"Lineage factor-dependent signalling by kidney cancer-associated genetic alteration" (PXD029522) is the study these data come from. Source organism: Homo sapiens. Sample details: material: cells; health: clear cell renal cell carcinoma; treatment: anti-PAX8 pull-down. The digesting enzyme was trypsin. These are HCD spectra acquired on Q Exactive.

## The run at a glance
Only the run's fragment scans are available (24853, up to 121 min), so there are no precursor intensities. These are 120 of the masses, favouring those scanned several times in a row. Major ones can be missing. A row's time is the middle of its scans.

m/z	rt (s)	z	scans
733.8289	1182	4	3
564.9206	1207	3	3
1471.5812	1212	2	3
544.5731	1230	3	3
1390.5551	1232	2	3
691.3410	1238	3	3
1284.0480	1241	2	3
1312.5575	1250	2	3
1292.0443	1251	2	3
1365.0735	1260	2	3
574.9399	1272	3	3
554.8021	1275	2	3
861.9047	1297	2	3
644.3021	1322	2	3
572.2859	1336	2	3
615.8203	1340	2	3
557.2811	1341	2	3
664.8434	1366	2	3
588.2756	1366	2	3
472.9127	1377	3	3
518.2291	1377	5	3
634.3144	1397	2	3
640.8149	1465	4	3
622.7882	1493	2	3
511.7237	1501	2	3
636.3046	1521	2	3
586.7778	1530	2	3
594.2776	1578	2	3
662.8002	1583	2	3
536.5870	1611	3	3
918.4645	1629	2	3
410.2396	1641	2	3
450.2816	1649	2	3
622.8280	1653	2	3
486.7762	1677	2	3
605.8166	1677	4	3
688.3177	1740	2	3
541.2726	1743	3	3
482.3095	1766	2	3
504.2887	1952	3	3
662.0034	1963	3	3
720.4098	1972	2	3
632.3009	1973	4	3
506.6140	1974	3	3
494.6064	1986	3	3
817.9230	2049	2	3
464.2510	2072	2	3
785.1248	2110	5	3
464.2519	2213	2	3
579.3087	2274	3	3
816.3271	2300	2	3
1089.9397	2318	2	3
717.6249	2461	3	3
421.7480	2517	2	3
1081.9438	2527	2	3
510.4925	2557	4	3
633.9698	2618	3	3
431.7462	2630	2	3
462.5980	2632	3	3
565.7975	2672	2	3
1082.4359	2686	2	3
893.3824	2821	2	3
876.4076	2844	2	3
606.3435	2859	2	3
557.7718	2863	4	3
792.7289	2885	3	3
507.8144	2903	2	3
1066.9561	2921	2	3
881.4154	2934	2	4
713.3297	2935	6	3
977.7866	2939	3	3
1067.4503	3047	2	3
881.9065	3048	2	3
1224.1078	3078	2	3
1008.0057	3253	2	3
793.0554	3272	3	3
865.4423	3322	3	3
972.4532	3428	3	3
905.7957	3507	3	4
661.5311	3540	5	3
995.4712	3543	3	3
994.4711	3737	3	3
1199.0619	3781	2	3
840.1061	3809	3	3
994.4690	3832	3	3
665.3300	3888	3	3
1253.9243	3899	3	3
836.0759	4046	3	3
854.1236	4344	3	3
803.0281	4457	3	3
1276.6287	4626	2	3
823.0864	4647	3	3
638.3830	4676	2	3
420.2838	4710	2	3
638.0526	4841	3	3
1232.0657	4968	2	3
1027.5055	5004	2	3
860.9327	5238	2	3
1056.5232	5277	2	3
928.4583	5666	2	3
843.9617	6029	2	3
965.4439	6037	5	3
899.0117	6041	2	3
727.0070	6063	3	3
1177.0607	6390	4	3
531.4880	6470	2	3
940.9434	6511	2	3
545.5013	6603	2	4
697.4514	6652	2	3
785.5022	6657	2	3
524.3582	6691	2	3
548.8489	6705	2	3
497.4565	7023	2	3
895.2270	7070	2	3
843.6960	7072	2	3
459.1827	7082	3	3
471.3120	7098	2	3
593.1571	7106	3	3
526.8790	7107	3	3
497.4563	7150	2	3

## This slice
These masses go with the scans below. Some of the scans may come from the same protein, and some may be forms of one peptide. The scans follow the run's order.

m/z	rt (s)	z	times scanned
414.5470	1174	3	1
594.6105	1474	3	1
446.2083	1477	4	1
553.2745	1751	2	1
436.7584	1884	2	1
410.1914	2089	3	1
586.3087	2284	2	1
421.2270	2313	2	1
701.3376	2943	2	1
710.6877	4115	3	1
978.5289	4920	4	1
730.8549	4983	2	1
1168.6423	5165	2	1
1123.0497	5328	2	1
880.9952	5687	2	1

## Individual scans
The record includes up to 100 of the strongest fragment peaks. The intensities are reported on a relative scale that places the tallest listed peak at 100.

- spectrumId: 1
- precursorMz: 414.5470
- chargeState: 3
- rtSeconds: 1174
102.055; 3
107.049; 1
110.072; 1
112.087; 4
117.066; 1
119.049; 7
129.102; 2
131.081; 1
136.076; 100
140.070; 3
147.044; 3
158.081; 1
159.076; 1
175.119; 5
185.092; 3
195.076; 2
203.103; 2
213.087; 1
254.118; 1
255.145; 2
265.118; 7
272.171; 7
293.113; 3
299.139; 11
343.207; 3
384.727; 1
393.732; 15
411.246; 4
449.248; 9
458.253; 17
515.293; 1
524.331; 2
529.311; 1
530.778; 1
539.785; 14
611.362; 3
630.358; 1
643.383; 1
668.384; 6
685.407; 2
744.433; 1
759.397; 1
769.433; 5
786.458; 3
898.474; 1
Assignments: 102.055 Imm-E, 112.087 Imm-R-NH3, 131.081 internal TG-CO, 136.076 Imm-Y, 159.076 internal TG, 175.119 y(1), 255.145 y(2)-NH3, 265.118 internal YE-CO, 272.171 y(2), 293.113 internal YE, 299.139 a(2), 343.207 y(6) 2+, 384.727 y(7)-H2O 2+, 393.732 y(7) 2+, 411.246 y(3)-NH3, 449.248 y(8)-H2O 2+, 458.253 y(8) 2+, 524.331 y(4)-NH3, 530.778 y(9)-H2O 2+, 539.785 y(9) 2+, 611.362 y(5)-NH3, 668.384 y(6)-NH3, 685.407 y(6), 769.433 y(7)-NH3, 786.458 y(7), 898.474 y(8)-NH3
Possible identities: {"YYETGSIRPR": 0.99}
From: Paired box protein Pax-6 (PAX6, P26367)

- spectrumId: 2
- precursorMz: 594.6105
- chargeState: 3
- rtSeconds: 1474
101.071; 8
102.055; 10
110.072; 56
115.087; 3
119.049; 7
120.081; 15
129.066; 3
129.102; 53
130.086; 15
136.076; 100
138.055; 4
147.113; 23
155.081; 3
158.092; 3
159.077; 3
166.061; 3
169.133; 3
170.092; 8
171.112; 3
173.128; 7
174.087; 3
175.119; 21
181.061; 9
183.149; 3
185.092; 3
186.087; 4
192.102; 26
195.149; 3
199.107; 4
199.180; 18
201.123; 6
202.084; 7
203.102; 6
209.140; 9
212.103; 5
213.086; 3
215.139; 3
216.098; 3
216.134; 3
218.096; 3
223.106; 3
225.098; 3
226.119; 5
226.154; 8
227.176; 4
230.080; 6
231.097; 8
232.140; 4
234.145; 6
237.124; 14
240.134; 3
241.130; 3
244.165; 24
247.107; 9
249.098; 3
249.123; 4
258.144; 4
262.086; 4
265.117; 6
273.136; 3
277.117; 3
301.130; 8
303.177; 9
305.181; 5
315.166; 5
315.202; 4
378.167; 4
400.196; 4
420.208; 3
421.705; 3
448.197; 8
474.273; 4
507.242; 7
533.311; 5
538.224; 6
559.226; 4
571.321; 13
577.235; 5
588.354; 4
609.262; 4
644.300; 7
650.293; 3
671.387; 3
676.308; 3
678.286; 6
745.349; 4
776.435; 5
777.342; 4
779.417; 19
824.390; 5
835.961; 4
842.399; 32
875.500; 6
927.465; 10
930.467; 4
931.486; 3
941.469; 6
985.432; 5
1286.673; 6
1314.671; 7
Assignments: 102.055 Imm-E, 110.072 Imm-H, 120.081 Imm-F, 129.102 y(1)-H2O, 130.086 y(1)-NH3, 136.076 Imm-Y, 147.113 y(1), 216.134 y(2)-H2O, 234.145 y(2), 237.124 a(2), 247.107 b(2)-H2O, 265.117 b(2), 305.181 y(3), 378.167 internal TEF, 400.196 internal YHV, 420.208 y(4), 421.705 y(8) 2+, 448.197 internal FYH, 507.242 y(5), 538.224 internal PTHSD, 609.262 internal PTHSDA, 644.300 y(6), 745.349 y(7), 824.390 y(8)-H2O, 842.399 y(8), 941.469 y(9)
Possible identities: {"YTEFYHVPTHSDASK": 0.99}
From: PDZ and LIM domain protein 5 (PDLIM5, Q96HC4)
Likely also present: NSLVDKPFAAK, 2+, precursor 595.33. Ions: 202.084 b(2), 315.166 b(3), 533.311 y(5), 776.435 y(7), 875.500 y(8)

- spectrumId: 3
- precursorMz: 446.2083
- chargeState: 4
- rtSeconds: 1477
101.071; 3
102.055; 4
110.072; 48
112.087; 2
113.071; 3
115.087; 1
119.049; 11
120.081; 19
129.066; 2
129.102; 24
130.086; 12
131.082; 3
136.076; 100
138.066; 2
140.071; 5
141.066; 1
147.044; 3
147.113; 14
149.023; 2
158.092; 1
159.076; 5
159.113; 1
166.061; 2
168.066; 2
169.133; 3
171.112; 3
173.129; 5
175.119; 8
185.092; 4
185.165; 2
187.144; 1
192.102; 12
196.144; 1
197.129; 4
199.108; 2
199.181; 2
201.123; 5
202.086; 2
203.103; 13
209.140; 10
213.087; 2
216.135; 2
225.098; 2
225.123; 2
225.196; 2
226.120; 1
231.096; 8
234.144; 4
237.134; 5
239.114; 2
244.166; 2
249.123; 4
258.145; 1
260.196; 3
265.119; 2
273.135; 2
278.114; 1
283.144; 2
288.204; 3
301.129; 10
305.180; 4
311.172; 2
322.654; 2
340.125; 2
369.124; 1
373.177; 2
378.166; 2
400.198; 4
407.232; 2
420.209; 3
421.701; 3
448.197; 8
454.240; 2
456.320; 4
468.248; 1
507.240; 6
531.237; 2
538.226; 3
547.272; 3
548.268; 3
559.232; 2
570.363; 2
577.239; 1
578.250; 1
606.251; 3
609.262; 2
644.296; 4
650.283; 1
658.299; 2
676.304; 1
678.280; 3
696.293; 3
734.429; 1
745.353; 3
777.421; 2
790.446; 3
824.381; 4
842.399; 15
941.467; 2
Same neutral mass as scan 2, at another charge and at about the same time. Shared peaks include scan 2's y(3), y(4), y(5), y(6), y(7), y(8), y(8) 2+ and y(9).
Assignments: 102.055 Imm-E, 110.072 Imm-H, 120.081 Imm-F, 129.102 y(1)-H2O, 130.086 y(1)-NH3, 131.082 internal AS-CO, 136.076 Imm-Y, 141.066 internal AS-H2O, 147.113 y(1), 159.076 internal AS, 169.133 internal VP-CO, 171.112 internal PT-CO, 197.129 internal VP, 199.108 internal PT, 203.103 internal TE-CO, 209.140 internal HV-CO, 213.087 internal TE-H2O, 216.135 y(2)-H2O, 225.098 internal HS, 231.096 internal TE, 234.144 y(2), 237.134 internal HV, 239.114 internal TH, 249.123 y(7) 3+, 265.119 b(2), 273.135 internal YH-CO, 301.129 internal YH, 305.180 y(3), 322.654 y(6) 2+, 340.125 internal HSD, 373.177 y(7) 2+, 378.166 internal TEF, 400.198 internal YHV, 420.209 y(4), 421.701 y(8) 2+, 448.197 internal FYH, 507.240 y(5), 538.226 internal PTHSD, 577.239 internal EFYH, 609.262 internal PTHSDA, 644.296 y(6), 745.353 y(7), 824.381 y(8)-H2O, 842.399 y(8), 941.467 y(9)
Possible identities: {"YTEFYHVPTHSDASK": 0.99}
From: PDZ and LIM domain protein 5 (PDLIM5, Q96HC4)

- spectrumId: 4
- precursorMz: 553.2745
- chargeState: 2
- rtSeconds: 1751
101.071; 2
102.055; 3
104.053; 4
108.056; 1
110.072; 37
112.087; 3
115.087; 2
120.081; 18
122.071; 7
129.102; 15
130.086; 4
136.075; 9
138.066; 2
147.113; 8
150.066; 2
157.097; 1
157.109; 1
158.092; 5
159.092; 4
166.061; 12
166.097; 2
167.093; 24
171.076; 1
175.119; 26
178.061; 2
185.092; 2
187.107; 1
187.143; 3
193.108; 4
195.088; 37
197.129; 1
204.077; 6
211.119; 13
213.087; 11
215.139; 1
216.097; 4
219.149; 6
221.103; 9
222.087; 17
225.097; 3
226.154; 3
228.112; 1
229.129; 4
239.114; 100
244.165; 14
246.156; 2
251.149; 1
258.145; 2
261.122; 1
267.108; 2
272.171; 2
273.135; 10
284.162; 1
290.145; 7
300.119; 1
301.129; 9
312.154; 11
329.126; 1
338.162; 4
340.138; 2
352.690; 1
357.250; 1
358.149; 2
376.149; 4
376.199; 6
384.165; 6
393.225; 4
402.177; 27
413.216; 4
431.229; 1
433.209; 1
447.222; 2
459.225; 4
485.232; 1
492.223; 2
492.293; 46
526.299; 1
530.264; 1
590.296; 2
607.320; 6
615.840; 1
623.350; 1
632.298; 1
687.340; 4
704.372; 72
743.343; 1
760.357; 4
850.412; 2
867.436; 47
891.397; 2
Assignments: 110.072 Imm-H, 112.087 Imm-R-NH3, 120.081 Imm-F, 136.075 Imm-Y, 157.109 y(1)-H2O, 158.092 y(1)-NH3, 175.119 y(1), 185.092 internal PD-CO, 211.119 a(2), 213.087 internal PD, 221.103 b(2)-H2O, 229.129 y(2)-NH3, 239.114 b(2), 246.156 y(2), 261.122 internal YP, 273.135 internal HY-CO, 301.129 internal HY, 312.154 internal PDV, 352.690 y(6) 2+, 376.149 internal YPD, 376.199 y(3)-NH3, 384.165 b(3)-H2O, 393.225 y(3), 402.177 b(3), 433.209 internal DVFA, 459.225 internal PDVF, 492.293 y(4), 530.264 internal PDVFA, 590.296 y(5)-NH3, 607.320 y(5), 687.340 y(6)-NH3, 704.372 y(6), 850.412 y(7)-NH3, 867.436 y(7)
Possible identities: {"THYPDVFAR": 0.99}
From: Paired box protein Pax-6 (PAX6, P26367)

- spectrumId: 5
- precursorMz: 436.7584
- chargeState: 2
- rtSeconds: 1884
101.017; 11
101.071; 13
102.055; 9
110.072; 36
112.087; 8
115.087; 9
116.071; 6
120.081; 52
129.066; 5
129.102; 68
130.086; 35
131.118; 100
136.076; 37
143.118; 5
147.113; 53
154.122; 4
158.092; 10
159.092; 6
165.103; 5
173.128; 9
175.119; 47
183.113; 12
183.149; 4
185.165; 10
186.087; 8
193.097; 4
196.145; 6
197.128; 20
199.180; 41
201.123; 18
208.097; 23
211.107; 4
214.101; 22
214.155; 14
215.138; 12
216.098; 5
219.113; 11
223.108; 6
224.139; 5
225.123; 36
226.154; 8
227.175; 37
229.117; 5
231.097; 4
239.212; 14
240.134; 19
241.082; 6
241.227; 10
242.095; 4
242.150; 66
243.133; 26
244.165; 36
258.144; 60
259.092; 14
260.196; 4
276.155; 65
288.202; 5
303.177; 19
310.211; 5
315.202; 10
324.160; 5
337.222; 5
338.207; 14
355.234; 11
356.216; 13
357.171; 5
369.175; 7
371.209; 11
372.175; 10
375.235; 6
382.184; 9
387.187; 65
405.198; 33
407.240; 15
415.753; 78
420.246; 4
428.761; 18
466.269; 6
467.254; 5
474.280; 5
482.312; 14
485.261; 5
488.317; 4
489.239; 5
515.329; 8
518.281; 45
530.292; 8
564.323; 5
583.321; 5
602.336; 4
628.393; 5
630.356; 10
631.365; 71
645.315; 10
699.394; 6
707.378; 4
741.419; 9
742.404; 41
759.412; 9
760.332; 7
Assignments: 101.071 Imm-Q, 102.055 Imm-E, 129.102 y(1)-H2O, 130.086 y(1)-NH3, 147.113 y(1), 214.155 a(2), 224.139 b(2)-H2O, 225.123 b(2)-NH3, 242.150 b(2), 258.144 y(2)-H2O, 276.155 y(2), 337.222 b(3)-H2O, 338.207 b(3)-NH3, 355.234 b(3), 356.216 internal LLE, 371.209 y(6)-H2O 2+, 372.175 internal LEE, 387.187 y(3)-H2O, 405.198 y(3), 485.261 internal LLEE, 518.281 y(4), 631.365 y(5), 741.419 y(6)-H2O, 742.404 y(6)-NH3
Possible identities: {"LQLLEEK": 0.98}
From: Cell division cycle and apoptosis regulator protein 1 (CCAR1, Q8IX12) (or a close relative)

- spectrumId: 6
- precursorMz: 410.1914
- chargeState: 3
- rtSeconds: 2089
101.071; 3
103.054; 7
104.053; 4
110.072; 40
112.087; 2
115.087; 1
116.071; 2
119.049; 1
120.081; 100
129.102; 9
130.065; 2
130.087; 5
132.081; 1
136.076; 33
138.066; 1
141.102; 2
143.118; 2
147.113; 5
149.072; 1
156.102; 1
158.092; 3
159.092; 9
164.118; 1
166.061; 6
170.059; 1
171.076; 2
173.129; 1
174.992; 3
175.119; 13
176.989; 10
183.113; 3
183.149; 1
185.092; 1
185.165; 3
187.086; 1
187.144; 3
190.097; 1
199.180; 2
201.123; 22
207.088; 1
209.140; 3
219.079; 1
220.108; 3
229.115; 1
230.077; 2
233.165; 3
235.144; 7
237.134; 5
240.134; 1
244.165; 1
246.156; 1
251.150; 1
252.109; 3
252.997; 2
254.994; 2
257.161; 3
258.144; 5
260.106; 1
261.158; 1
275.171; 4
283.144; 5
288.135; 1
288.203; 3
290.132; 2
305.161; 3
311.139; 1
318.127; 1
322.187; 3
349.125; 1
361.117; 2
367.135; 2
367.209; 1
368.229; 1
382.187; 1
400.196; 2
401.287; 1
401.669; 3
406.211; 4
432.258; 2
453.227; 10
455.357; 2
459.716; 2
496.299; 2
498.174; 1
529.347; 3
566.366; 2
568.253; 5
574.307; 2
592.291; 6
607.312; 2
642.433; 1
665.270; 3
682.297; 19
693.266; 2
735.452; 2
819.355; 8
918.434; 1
Assignments: 104.053 Imm-M, 110.072 Imm-H, 112.087 Imm-R-NH3, 120.081 Imm-F, 136.076 Imm-Y, 158.092 y(1)-NH3, 175.119 y(1), 209.140 internal VH-CO, 230.077 internal ND, 237.134 internal VH, 252.109 internal HN, 283.144 a(2), 305.161 y(2)-NH3, 311.139 b(2), 322.187 y(2), 361.117 internal NDM, 367.135 internal HND, 400.196 internal YVH, 401.669 y(6)-NH3 2+, 453.227 y(3), 459.716 y(7) 2+, 498.174 internal HNDM, 568.253 y(4), 665.270 y(5)-NH3, 682.297 y(5), 819.355 y(6)
Possible identities: {"FYVHNDMFR": 0.99}
From: Ras GTPase-activating protein-binding protein 2 (G3BP2, Q9UN86)

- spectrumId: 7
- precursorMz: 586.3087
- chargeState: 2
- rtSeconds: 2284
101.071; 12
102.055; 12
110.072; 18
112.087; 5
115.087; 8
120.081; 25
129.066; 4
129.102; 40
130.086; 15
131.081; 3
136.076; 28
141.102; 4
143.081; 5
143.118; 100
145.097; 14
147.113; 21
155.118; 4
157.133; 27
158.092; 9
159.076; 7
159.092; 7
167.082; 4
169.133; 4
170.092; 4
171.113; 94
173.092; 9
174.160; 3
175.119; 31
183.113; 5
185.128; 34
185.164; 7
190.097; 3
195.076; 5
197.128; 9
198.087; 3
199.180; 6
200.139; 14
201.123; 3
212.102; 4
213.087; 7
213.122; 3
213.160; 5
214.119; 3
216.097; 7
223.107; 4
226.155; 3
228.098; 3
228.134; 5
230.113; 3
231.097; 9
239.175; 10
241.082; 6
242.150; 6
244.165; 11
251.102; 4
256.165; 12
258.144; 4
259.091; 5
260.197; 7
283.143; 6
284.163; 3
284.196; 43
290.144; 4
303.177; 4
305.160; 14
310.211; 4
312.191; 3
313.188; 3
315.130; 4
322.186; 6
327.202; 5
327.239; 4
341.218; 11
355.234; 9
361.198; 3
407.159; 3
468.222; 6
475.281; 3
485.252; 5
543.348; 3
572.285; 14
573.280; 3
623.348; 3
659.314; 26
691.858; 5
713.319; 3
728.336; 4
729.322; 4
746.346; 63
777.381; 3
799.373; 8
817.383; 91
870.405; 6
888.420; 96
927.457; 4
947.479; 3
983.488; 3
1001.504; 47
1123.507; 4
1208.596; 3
Assignments: 112.087 Imm-R-NH3, 115.087 internal AA-CO, 120.081 Imm-F, 131.081 internal AS-CO, 136.076 Imm-Y, 143.081 internal AA, 143.118 a(2), 157.133 internal LA-CO, 158.092 y(1)-NH3, 159.076 internal AS, 171.113 b(2), 175.119 y(1), 185.128 internal LA, 185.164 internal VL-CO, 212.102 internal AAS-H2O, 213.160 internal VL, 223.107 internal SY-CO, 230.113 internal AAS, 251.102 internal SY, 256.165 internal LAA, 284.196 b(3), 305.160 y(2)-NH3, 322.186 y(2), 327.239 a(4), 355.234 b(4), 468.222 y(3)-NH3, 485.252 y(3), 572.285 y(4), 659.314 y(5), 728.336 y(6)-H2O, 729.322 y(6)-NH3, 746.346 y(6), 799.373 y(7)-H2O, 817.383 y(7), 870.405 y(8)-H2O, 888.420 y(8), 983.488 y(9)-H2O, 1001.504 y(9)
Possible identities: {"AVLAASSSYFR": 0.99}
From: Nucleus accumbens-associated protein 1 (NACC1, Q96RE7)

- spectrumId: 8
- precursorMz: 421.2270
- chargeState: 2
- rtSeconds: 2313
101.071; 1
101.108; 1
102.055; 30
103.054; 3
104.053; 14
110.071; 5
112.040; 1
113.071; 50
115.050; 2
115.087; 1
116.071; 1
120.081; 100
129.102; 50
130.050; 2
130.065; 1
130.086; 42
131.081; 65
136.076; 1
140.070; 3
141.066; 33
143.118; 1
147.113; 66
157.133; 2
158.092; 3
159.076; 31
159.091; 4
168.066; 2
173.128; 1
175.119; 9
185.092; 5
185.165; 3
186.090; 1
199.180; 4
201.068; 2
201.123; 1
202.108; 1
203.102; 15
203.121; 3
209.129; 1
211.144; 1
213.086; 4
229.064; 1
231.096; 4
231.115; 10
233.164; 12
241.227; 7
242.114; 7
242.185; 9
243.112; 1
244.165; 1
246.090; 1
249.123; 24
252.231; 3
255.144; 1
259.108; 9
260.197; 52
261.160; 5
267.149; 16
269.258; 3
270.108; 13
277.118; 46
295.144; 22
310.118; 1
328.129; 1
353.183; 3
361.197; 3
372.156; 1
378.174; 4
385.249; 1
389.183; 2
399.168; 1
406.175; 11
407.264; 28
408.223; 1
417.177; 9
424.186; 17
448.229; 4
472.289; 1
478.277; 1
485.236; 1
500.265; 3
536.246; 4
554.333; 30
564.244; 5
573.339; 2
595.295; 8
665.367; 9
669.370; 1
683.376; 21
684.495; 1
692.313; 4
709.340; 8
Assignments: 101.108 Imm-K, 102.055 Imm-E, 120.081 Imm-F, 129.102 y(1)-H2O, 130.086 y(1)-NH3, 131.081 a(2), 141.066 b(2)-H2O, 147.113 y(1), 159.076 b(2), 203.102 internal TE-CO, 213.086 internal TE-H2O, 231.096 internal TE, 233.164 internal FL-CO, 242.185 y(2)-H2O, 249.123 internal EF-CO, 259.108 internal EF-H2O, 260.197 y(2), 261.160 internal FL, 267.149 internal FF-CO, 270.108 b(3)-H2O, 277.118 internal EF, 295.144 internal FF, 406.175 internal EFF-H2O, 407.264 y(3), 417.177 b(4)-H2O, 424.186 internal EFF, 554.333 y(4), 564.244 b(5)-H2O, 665.367 y(5)-H2O, 683.376 y(5)
Possible identities: {"GTEFFLK": 0.99}
From: Nucleus accumbens-associated protein 1 (NACC1, Q96RE7)

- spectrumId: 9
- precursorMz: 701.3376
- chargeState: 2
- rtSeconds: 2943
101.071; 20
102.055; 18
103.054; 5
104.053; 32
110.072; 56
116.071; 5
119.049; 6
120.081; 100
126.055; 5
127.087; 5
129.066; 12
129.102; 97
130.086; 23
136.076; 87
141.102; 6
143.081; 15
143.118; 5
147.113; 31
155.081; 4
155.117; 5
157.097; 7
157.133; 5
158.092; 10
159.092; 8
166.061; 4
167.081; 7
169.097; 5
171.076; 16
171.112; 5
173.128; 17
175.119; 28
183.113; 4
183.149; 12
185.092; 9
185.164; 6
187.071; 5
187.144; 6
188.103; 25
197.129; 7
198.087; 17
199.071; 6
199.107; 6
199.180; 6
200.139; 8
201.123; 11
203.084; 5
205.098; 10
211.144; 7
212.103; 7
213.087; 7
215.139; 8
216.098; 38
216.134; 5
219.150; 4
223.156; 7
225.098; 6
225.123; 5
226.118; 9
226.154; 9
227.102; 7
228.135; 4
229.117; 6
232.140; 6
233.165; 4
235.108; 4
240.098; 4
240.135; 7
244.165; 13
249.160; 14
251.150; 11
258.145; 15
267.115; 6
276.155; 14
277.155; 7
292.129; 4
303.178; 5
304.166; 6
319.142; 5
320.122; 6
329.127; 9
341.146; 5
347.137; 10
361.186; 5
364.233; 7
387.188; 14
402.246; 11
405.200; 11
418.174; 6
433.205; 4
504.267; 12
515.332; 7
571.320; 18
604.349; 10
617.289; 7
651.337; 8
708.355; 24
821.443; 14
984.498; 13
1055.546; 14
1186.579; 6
Assignments: 102.055 Imm-E, 104.053 Imm-M, 120.081 Imm-F, 129.102 y(1)-H2O, 130.086 y(1)-NH3, 136.076 Imm-Y, 143.118 internal IG-CO, 147.113 y(1), 171.112 internal IG, 188.103 a(2), 198.087 b(2)-H2O, 199.071 b(2)-NH3, 201.123 internal VE-CO, 203.084 internal MA, 205.098 internal GF, 216.098 b(2), 229.117 internal VE, 235.108 internal AY, 249.160 internal YI-CO, 258.145 y(2)-H2O, 276.155 y(2), 277.155 internal YI, 304.166 internal GFV, 319.142 a(3), 329.127 b(3)-H2O, 347.137 b(3), 387.188 y(3)-H2O, 405.200 y(3), 418.174 b(4), 433.205 internal GFVE, 504.267 y(4), 651.337 y(5), 708.355 y(6), 821.443 y(7), 984.498 y(8), 1055.546 y(9), 1186.579 y(10)
Possible identities: {"NTMAYIGFVEEK": 0.99}
From: PDZ and LIM domain protein 5 (PDLIM5, Q96HC4)

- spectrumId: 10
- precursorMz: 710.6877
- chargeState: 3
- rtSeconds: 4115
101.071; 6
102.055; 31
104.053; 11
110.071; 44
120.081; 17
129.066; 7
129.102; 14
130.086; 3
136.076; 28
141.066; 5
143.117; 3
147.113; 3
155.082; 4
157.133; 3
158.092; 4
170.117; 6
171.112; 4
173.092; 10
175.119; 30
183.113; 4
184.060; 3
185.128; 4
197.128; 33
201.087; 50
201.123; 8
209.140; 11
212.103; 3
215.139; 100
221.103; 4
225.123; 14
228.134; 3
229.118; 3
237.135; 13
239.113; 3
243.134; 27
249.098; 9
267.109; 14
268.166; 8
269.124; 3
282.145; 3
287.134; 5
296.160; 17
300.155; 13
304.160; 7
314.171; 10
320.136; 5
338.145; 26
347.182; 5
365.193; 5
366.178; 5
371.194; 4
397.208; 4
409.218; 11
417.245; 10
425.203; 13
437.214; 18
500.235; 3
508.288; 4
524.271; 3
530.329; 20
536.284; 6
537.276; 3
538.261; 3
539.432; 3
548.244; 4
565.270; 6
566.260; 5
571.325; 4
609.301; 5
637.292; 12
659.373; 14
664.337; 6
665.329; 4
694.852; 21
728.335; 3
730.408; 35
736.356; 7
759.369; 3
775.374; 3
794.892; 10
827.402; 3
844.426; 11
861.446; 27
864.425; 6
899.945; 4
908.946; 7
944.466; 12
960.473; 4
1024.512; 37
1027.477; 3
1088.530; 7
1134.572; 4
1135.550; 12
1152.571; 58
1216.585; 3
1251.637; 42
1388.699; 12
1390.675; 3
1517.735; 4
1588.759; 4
Assignments: 101.071 Imm-Q, 102.055 a(1), 104.053 Imm-M, 110.071 Imm-H, 136.076 Imm-Y, 143.117 internal VA-CO, 157.133 internal LA-CO, 158.092 y(1)-NH3, 171.112 internal VA, 173.092 internal AE-CO, 175.119 y(1), 185.128 internal LA, 201.087 internal AE, 201.123 internal EV-CO, 209.140 internal HV-CO, 215.139 a(2), 225.123 b(2)-H2O, 228.134 internal VQ, 229.118 internal EV, 237.135 internal HV, 239.113 internal EH-CO, 243.134 b(2), 249.098 internal EH-H2O, 267.109 internal EH, 282.145 internal AEV-H2O, 287.134 y(2)-NH3, 296.160 b(3)-H2O, 300.155 internal AEV, 304.160 y(2), 314.171 b(3), 320.136 internal AEH-H2O, 338.145 internal AEH, 365.193 internal HVQ, 366.178 internal EHV, 371.194 internal AEVA, 417.245 y(3), 425.203 b(4)-H2O, 437.214 internal VAEH, 524.271 b(5)-H2O, 530.329 y(4), 659.373 y(5), 694.852 y(11) 2+, 730.408 y(6), 759.369 y(12) 2+, 794.892 y(13) 2+, 844.426 y(14) 2+, 861.446 y(7), 899.945 y(15)-H2O 2+, 908.946 y(15) 2+, 944.466 y(16) 2+, 960.473 b(9)-H2O, 1024.512 y(8), 1088.530 b(10)-H2O, 1135.550 y(9)-NH3, 1152.571 y(9), 1251.637 y(10), 1388.699 y(11), 1517.735 y(12)
Possible identities: {"ELAEVAEHVQYMAELIER": 0.99}
From: Geminin (GMNN, O75496)

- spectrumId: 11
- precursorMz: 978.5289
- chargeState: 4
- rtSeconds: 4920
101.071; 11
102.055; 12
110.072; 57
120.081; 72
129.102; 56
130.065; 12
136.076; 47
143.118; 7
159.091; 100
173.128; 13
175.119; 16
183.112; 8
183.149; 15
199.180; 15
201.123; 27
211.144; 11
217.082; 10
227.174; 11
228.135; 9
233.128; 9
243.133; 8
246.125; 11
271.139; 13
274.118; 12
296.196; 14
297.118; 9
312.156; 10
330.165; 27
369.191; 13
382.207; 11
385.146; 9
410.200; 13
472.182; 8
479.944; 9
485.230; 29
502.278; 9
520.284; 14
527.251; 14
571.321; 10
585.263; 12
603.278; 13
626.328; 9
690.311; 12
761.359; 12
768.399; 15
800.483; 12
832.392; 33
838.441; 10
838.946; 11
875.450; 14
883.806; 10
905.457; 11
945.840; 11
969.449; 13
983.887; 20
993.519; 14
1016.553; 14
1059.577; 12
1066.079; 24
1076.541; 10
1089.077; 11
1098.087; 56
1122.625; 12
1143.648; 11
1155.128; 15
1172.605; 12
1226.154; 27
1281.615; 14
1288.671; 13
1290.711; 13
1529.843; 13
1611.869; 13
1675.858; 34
Assignments: 101.071 Imm-Q, 102.055 Imm-E, 110.072 Imm-H, 120.081 Imm-F, 159.091 Imm-W, 173.128 a(2), 175.119 y(1), 183.112 b(2)-H2O, 183.149 internal LP-CO, 199.180 internal LL-CO, 201.123 b(2), 211.144 internal LP, 217.082 internal SE, 227.174 internal LL, 228.135 internal LN, 243.133 internal EL, 271.139 internal AAQ, 274.118 internal SW, 312.156 internal SEL-H2O, 330.165 internal SEL, 369.191 b(3)-H2O, 485.230 y(9) 2+, 520.284 internal PLHTA, 585.263 b(5)-H2O, 603.278 b(5), 690.311 y(6), 761.359 y(7), 768.399 y(8)-CH4SO, 832.392 y(8), 838.441 y(17) 2+, 838.946 y(17) 2+ isotope, 883.806 y(27) 3+, 905.457 y(9)-CH4SO, 969.449 y(9), 1066.079 y(22)-CH4SO 2+, 1089.077 y(22)-H2O 2+, 1098.087 y(22) 2+, 1172.605 b(10)-NH3, 1281.615 y(13), 1288.671 y(14)-CH4SO, 1675.858 y(17)
Possible identities: {"LSWSELFVLNAAQAALPLHTAPLLAAAGLHAAPM(+15.99)AAER as its M+2 isotope": 0.75, "LSWSELFVLN(+0.98)AAQAALPLHTAPLLAAAGLHAAPM(+15.99)AAER as its M+1 isotope": 0.05}
The extra dalton could be deamidation or an isotope peak.
From: Nuclear receptor subfamily 2 group F member 6 (NR2F6, P10588)

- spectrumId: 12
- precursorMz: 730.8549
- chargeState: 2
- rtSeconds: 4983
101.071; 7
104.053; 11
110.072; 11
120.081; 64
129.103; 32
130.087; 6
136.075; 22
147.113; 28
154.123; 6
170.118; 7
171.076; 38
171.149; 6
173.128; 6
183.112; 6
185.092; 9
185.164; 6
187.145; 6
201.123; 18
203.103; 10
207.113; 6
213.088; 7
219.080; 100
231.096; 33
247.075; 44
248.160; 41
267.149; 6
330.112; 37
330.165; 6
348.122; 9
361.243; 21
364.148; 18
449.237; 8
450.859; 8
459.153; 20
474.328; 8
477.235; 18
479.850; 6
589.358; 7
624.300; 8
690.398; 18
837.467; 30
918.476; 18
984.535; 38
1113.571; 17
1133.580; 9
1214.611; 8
Assignments: 104.053 Imm-M, 120.081 Imm-F, 129.103 y(1)-H2O, 130.087 y(1)-NH3, 147.113 y(1), 203.103 internal TE-CO, 213.088 internal TE-H2O, 219.080 a(2), 231.096 internal TE, 247.075 b(2), 248.160 y(2), 330.112 b(3)-H2O, 330.165 internal TDL, 348.122 b(3), 361.243 y(3), 364.148 internal FTD, 459.153 b(4)-H2O, 474.328 y(4), 477.235 internal FTDL, 589.358 y(5), 690.398 y(6), 837.467 y(7), 984.535 y(8), 1113.571 y(9), 1214.611 y(10)
Possible identities: {"DMTEFFTDLITK": 0.99}
From: Ubiquitin carboxyl-terminal hydrolase 34 (USP34, Q70CQ2)

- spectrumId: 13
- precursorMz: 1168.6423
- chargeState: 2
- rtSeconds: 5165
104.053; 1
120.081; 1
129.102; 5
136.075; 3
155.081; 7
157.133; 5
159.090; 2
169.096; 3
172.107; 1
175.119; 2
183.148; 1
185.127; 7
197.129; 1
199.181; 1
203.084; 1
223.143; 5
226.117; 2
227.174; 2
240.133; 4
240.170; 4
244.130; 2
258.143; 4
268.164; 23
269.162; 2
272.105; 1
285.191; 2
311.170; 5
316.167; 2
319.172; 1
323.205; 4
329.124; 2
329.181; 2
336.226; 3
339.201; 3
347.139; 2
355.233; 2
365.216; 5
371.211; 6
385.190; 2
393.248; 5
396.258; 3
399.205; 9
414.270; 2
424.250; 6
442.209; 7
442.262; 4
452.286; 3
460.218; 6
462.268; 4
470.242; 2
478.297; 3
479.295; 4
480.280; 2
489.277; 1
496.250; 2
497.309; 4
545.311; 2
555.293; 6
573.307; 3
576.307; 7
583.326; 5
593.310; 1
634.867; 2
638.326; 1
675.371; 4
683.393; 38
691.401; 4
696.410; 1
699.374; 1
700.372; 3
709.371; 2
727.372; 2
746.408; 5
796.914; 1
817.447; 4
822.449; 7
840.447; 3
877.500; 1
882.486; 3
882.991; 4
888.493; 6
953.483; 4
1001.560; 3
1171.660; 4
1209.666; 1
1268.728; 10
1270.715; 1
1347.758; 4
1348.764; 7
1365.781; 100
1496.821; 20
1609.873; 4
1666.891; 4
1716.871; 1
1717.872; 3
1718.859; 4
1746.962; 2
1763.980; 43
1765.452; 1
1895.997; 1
Assignments: 104.053 Imm-M, 155.081 internal PG, 157.133 a(2), 175.119 y(1), 185.127 b(2), 199.181 internal LL-CO, 226.117 internal VSG-H2O, 227.174 internal LL, 240.133 internal LGS-H2O, 244.130 internal VSG, 258.143 internal LGS, 268.164 internal PGL, 319.172 y(3), 329.181 internal AAVS, 355.233 b(4), 365.216 internal PPGL, 399.205 internal MPGL, 414.270 a(5), 424.250 b(5)-H2O, 442.262 b(5), 452.286 internal PGLLA, 478.297 internal PPGLL, 489.277 y(5), 545.311 a(6), 555.293 b(6)-H2O, 573.307 b(6), 576.307 y(6), 593.310 internal PGLMPP, 634.867 y(14) 2+, 675.371 y(7), 683.393 y(15) 2+, 709.371 b(8)-H2O, 727.372 b(8), 746.408 y(8), 817.447 y(9), 822.449 b(9)-H2O, 882.486 y(19) 2+, 882.991 y(19) 2+ isotope, 888.493 y(10), 953.483 b(10)-H2O, 1001.560 y(11), 1171.660 y(13), 1268.728 y(14), 1347.758 y(15)-H2O, 1348.764 y(15)-NH3, 1365.781 y(15), 1496.821 y(16), 1746.962 y(19)-NH3, 1763.980 y(19)
Possible identities: {"ALLGSMPGLMPPGLLAAAVSGLGSR": 0.99}
From: Interferon regulatory factor 2-binding protein 1 (IRF2BP1, Q8IU81)

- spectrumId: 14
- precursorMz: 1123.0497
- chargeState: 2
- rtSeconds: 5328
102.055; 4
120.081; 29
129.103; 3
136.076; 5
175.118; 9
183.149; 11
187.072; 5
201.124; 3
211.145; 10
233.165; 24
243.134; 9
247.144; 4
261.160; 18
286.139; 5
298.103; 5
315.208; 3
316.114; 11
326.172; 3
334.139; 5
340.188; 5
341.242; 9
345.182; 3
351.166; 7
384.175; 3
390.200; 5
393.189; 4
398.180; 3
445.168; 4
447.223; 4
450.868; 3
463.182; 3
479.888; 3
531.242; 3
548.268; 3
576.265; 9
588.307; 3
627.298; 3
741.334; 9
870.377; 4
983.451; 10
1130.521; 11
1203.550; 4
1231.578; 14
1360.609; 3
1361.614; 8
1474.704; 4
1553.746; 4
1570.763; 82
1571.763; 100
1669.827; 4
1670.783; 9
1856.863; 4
Assignments: 102.055 Imm-E, 120.081 Imm-F, 175.118 y(1), 183.149 internal PL-CO, 187.072 internal EG, 211.145 internal PL, 233.165 a(2), 243.134 internal LE, 261.160 b(2), 286.139 internal GEV, 298.103 internal EGE-H2O, 316.114 internal EGE, 326.172 internal EVP, 340.188 internal PLE, 390.200 b(3), 393.189 y(3), 447.223 b(4), 548.268 a(5), 576.265 b(5), 627.298 y(5), 741.334 y(6), 870.377 y(7), 983.451 y(8), 1130.521 y(9), 1231.578 y(10), 1360.609 y(11), 1553.746 y(13)-NH3, 1570.763 y(13), 1571.763 y(13) isotope, 1669.827 y(14)
Possible identities: {"FLEGEVPLETFLENFSSMR": 0.99}
From: Vacuolar protein sorting-associated protein 37C (VPS37C, A5D8V6)

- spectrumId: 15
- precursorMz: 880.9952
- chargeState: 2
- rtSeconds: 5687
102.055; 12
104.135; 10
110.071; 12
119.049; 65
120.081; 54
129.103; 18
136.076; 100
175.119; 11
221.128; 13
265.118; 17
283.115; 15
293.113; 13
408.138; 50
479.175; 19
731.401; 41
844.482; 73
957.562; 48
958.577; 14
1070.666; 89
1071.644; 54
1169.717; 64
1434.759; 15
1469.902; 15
Assignments: 102.055 Imm-E, 136.076 Imm-Y, 175.119 y(1), 265.118 a(2), 293.113 b(2), 408.138 b(3), 479.175 b(4), 731.401 y(6), 844.482 y(7), 957.562 y(8), 1070.666 y(9), 1169.717 y(10)
Possible identities: {"YEDALVLLLTEVLNR": 0.99}
From: Exportin-6 (XPO6, Q96QU8)

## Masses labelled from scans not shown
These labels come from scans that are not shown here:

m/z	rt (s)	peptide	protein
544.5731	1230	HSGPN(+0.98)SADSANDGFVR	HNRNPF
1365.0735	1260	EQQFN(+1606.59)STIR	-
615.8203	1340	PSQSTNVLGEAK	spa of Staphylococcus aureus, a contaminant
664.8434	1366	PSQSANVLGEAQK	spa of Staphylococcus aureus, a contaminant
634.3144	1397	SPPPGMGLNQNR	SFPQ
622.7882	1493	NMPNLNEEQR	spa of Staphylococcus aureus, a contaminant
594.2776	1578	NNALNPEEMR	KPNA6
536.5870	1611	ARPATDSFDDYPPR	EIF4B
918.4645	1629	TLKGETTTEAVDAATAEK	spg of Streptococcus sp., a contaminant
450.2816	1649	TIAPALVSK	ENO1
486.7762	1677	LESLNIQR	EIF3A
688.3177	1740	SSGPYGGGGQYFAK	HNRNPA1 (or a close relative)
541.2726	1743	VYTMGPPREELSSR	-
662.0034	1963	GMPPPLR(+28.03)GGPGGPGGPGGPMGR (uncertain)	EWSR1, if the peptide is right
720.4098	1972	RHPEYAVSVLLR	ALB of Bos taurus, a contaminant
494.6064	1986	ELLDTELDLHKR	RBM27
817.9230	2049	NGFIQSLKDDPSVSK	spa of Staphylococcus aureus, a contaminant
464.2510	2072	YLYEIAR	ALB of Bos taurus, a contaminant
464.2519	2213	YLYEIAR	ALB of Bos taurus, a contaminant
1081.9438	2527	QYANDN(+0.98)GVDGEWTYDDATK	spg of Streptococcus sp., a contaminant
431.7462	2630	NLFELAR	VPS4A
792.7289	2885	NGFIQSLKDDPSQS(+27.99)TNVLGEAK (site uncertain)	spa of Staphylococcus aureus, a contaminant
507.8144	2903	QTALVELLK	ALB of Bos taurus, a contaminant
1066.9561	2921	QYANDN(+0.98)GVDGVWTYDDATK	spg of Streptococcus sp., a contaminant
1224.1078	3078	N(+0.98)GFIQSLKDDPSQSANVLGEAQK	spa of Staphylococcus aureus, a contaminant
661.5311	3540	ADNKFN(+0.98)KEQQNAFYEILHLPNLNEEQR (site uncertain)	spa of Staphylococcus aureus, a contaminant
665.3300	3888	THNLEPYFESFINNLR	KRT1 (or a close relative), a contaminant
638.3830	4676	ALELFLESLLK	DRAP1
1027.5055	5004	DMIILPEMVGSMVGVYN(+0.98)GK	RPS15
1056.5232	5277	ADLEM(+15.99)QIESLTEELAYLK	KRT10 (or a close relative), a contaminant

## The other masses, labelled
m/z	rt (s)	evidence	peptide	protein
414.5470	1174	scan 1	YYETGSIRPR	PAX6
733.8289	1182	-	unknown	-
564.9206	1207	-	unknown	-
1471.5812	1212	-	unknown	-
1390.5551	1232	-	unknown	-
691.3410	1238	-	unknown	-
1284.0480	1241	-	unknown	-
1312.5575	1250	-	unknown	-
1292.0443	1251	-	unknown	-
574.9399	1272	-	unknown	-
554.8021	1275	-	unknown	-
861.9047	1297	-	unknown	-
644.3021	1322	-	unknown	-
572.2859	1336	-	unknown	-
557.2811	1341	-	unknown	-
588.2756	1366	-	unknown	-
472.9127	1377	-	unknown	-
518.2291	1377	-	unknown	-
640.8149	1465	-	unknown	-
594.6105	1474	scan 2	YTEFYHVPTHSDASK	PDLIM5
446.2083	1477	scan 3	YTEFYHVPTHSDASK	PDLIM5
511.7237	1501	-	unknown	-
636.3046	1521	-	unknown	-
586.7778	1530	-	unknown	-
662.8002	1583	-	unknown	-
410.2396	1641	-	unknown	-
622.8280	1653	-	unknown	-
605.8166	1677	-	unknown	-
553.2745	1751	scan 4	THYPDVFAR	PAX6
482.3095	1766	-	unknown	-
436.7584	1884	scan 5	LQLLEEK	CCAR1 (or a close relative)
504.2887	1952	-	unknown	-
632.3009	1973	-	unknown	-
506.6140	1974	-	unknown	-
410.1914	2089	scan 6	FYVHNDMFR	G3BP2
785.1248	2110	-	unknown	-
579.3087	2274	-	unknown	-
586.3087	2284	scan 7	AVLAASSSYFR	NACC1
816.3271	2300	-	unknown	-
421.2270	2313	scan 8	GTEFFLK	NACC1
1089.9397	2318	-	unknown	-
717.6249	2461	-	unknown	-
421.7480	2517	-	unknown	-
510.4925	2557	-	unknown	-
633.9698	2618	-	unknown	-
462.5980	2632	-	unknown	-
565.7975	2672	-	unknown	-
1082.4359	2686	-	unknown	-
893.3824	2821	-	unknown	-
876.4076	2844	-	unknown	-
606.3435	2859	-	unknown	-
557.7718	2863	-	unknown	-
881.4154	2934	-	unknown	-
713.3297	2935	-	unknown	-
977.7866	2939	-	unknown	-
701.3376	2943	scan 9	NTMAYIGFVEEK	PDLIM5
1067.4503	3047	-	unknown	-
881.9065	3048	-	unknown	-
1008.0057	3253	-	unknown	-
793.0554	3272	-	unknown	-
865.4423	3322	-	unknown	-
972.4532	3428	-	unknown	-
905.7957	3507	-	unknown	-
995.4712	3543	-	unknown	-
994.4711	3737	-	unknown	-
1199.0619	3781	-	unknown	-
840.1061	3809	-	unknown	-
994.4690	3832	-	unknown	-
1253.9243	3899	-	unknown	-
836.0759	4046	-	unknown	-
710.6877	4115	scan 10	ELAEVAEHVQYMAELIER	GMNN
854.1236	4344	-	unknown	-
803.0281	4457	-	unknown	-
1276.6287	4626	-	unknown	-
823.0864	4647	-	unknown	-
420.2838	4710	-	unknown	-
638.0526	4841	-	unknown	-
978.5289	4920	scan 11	LSWSELFVLNAAQAALPLHTAPLLAAAGLHAAPM(+15.99)AAER as its M+2 isotope (uncertain)	NR2F6
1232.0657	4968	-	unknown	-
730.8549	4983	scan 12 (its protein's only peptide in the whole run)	DMTEFFTDLITK	USP34 (rests on one peptide)
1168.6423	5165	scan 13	ALLGSMPGLMPPGLLAAAVSGLGSR	IRF2BP1
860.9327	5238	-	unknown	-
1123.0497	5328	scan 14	FLEGEVPLETFLENFSSMR	VPS37C
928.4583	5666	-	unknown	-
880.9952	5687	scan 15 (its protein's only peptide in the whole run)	YEDALVLLLTEVLNR	XPO6 (rests on one peptide)
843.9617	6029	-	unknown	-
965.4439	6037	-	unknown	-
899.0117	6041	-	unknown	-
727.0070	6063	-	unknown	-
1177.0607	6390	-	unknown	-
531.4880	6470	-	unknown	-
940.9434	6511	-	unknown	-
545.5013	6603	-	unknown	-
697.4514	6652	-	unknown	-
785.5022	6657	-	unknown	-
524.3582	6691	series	likely a PEG-type polymer or detergent, in a series with steps of C2H4O	-
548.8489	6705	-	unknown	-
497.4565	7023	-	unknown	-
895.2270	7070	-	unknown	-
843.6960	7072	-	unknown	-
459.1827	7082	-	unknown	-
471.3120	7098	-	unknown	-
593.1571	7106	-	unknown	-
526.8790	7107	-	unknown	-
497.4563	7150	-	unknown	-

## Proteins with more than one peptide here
- Scans 1 and 4: 2 peptides of Paired box protein Pax-6 (PAX6, P26367). These scans cover residues 60-69 and 232-240 of its 422 residues.
- Scans 2, 3 and 9: 2 peptides of PDZ and LIM domain protein 5 (PDLIM5, Q96HC4). These scans cover residues 247-261 and 451-462 of its 596 residues.
- Scans 7 and 8: 2 peptides of Nucleus accumbens-associated protein 1 (NACC1, Q96RE7). These scans cover residues 46-56 and 116-122 of its 527 residues.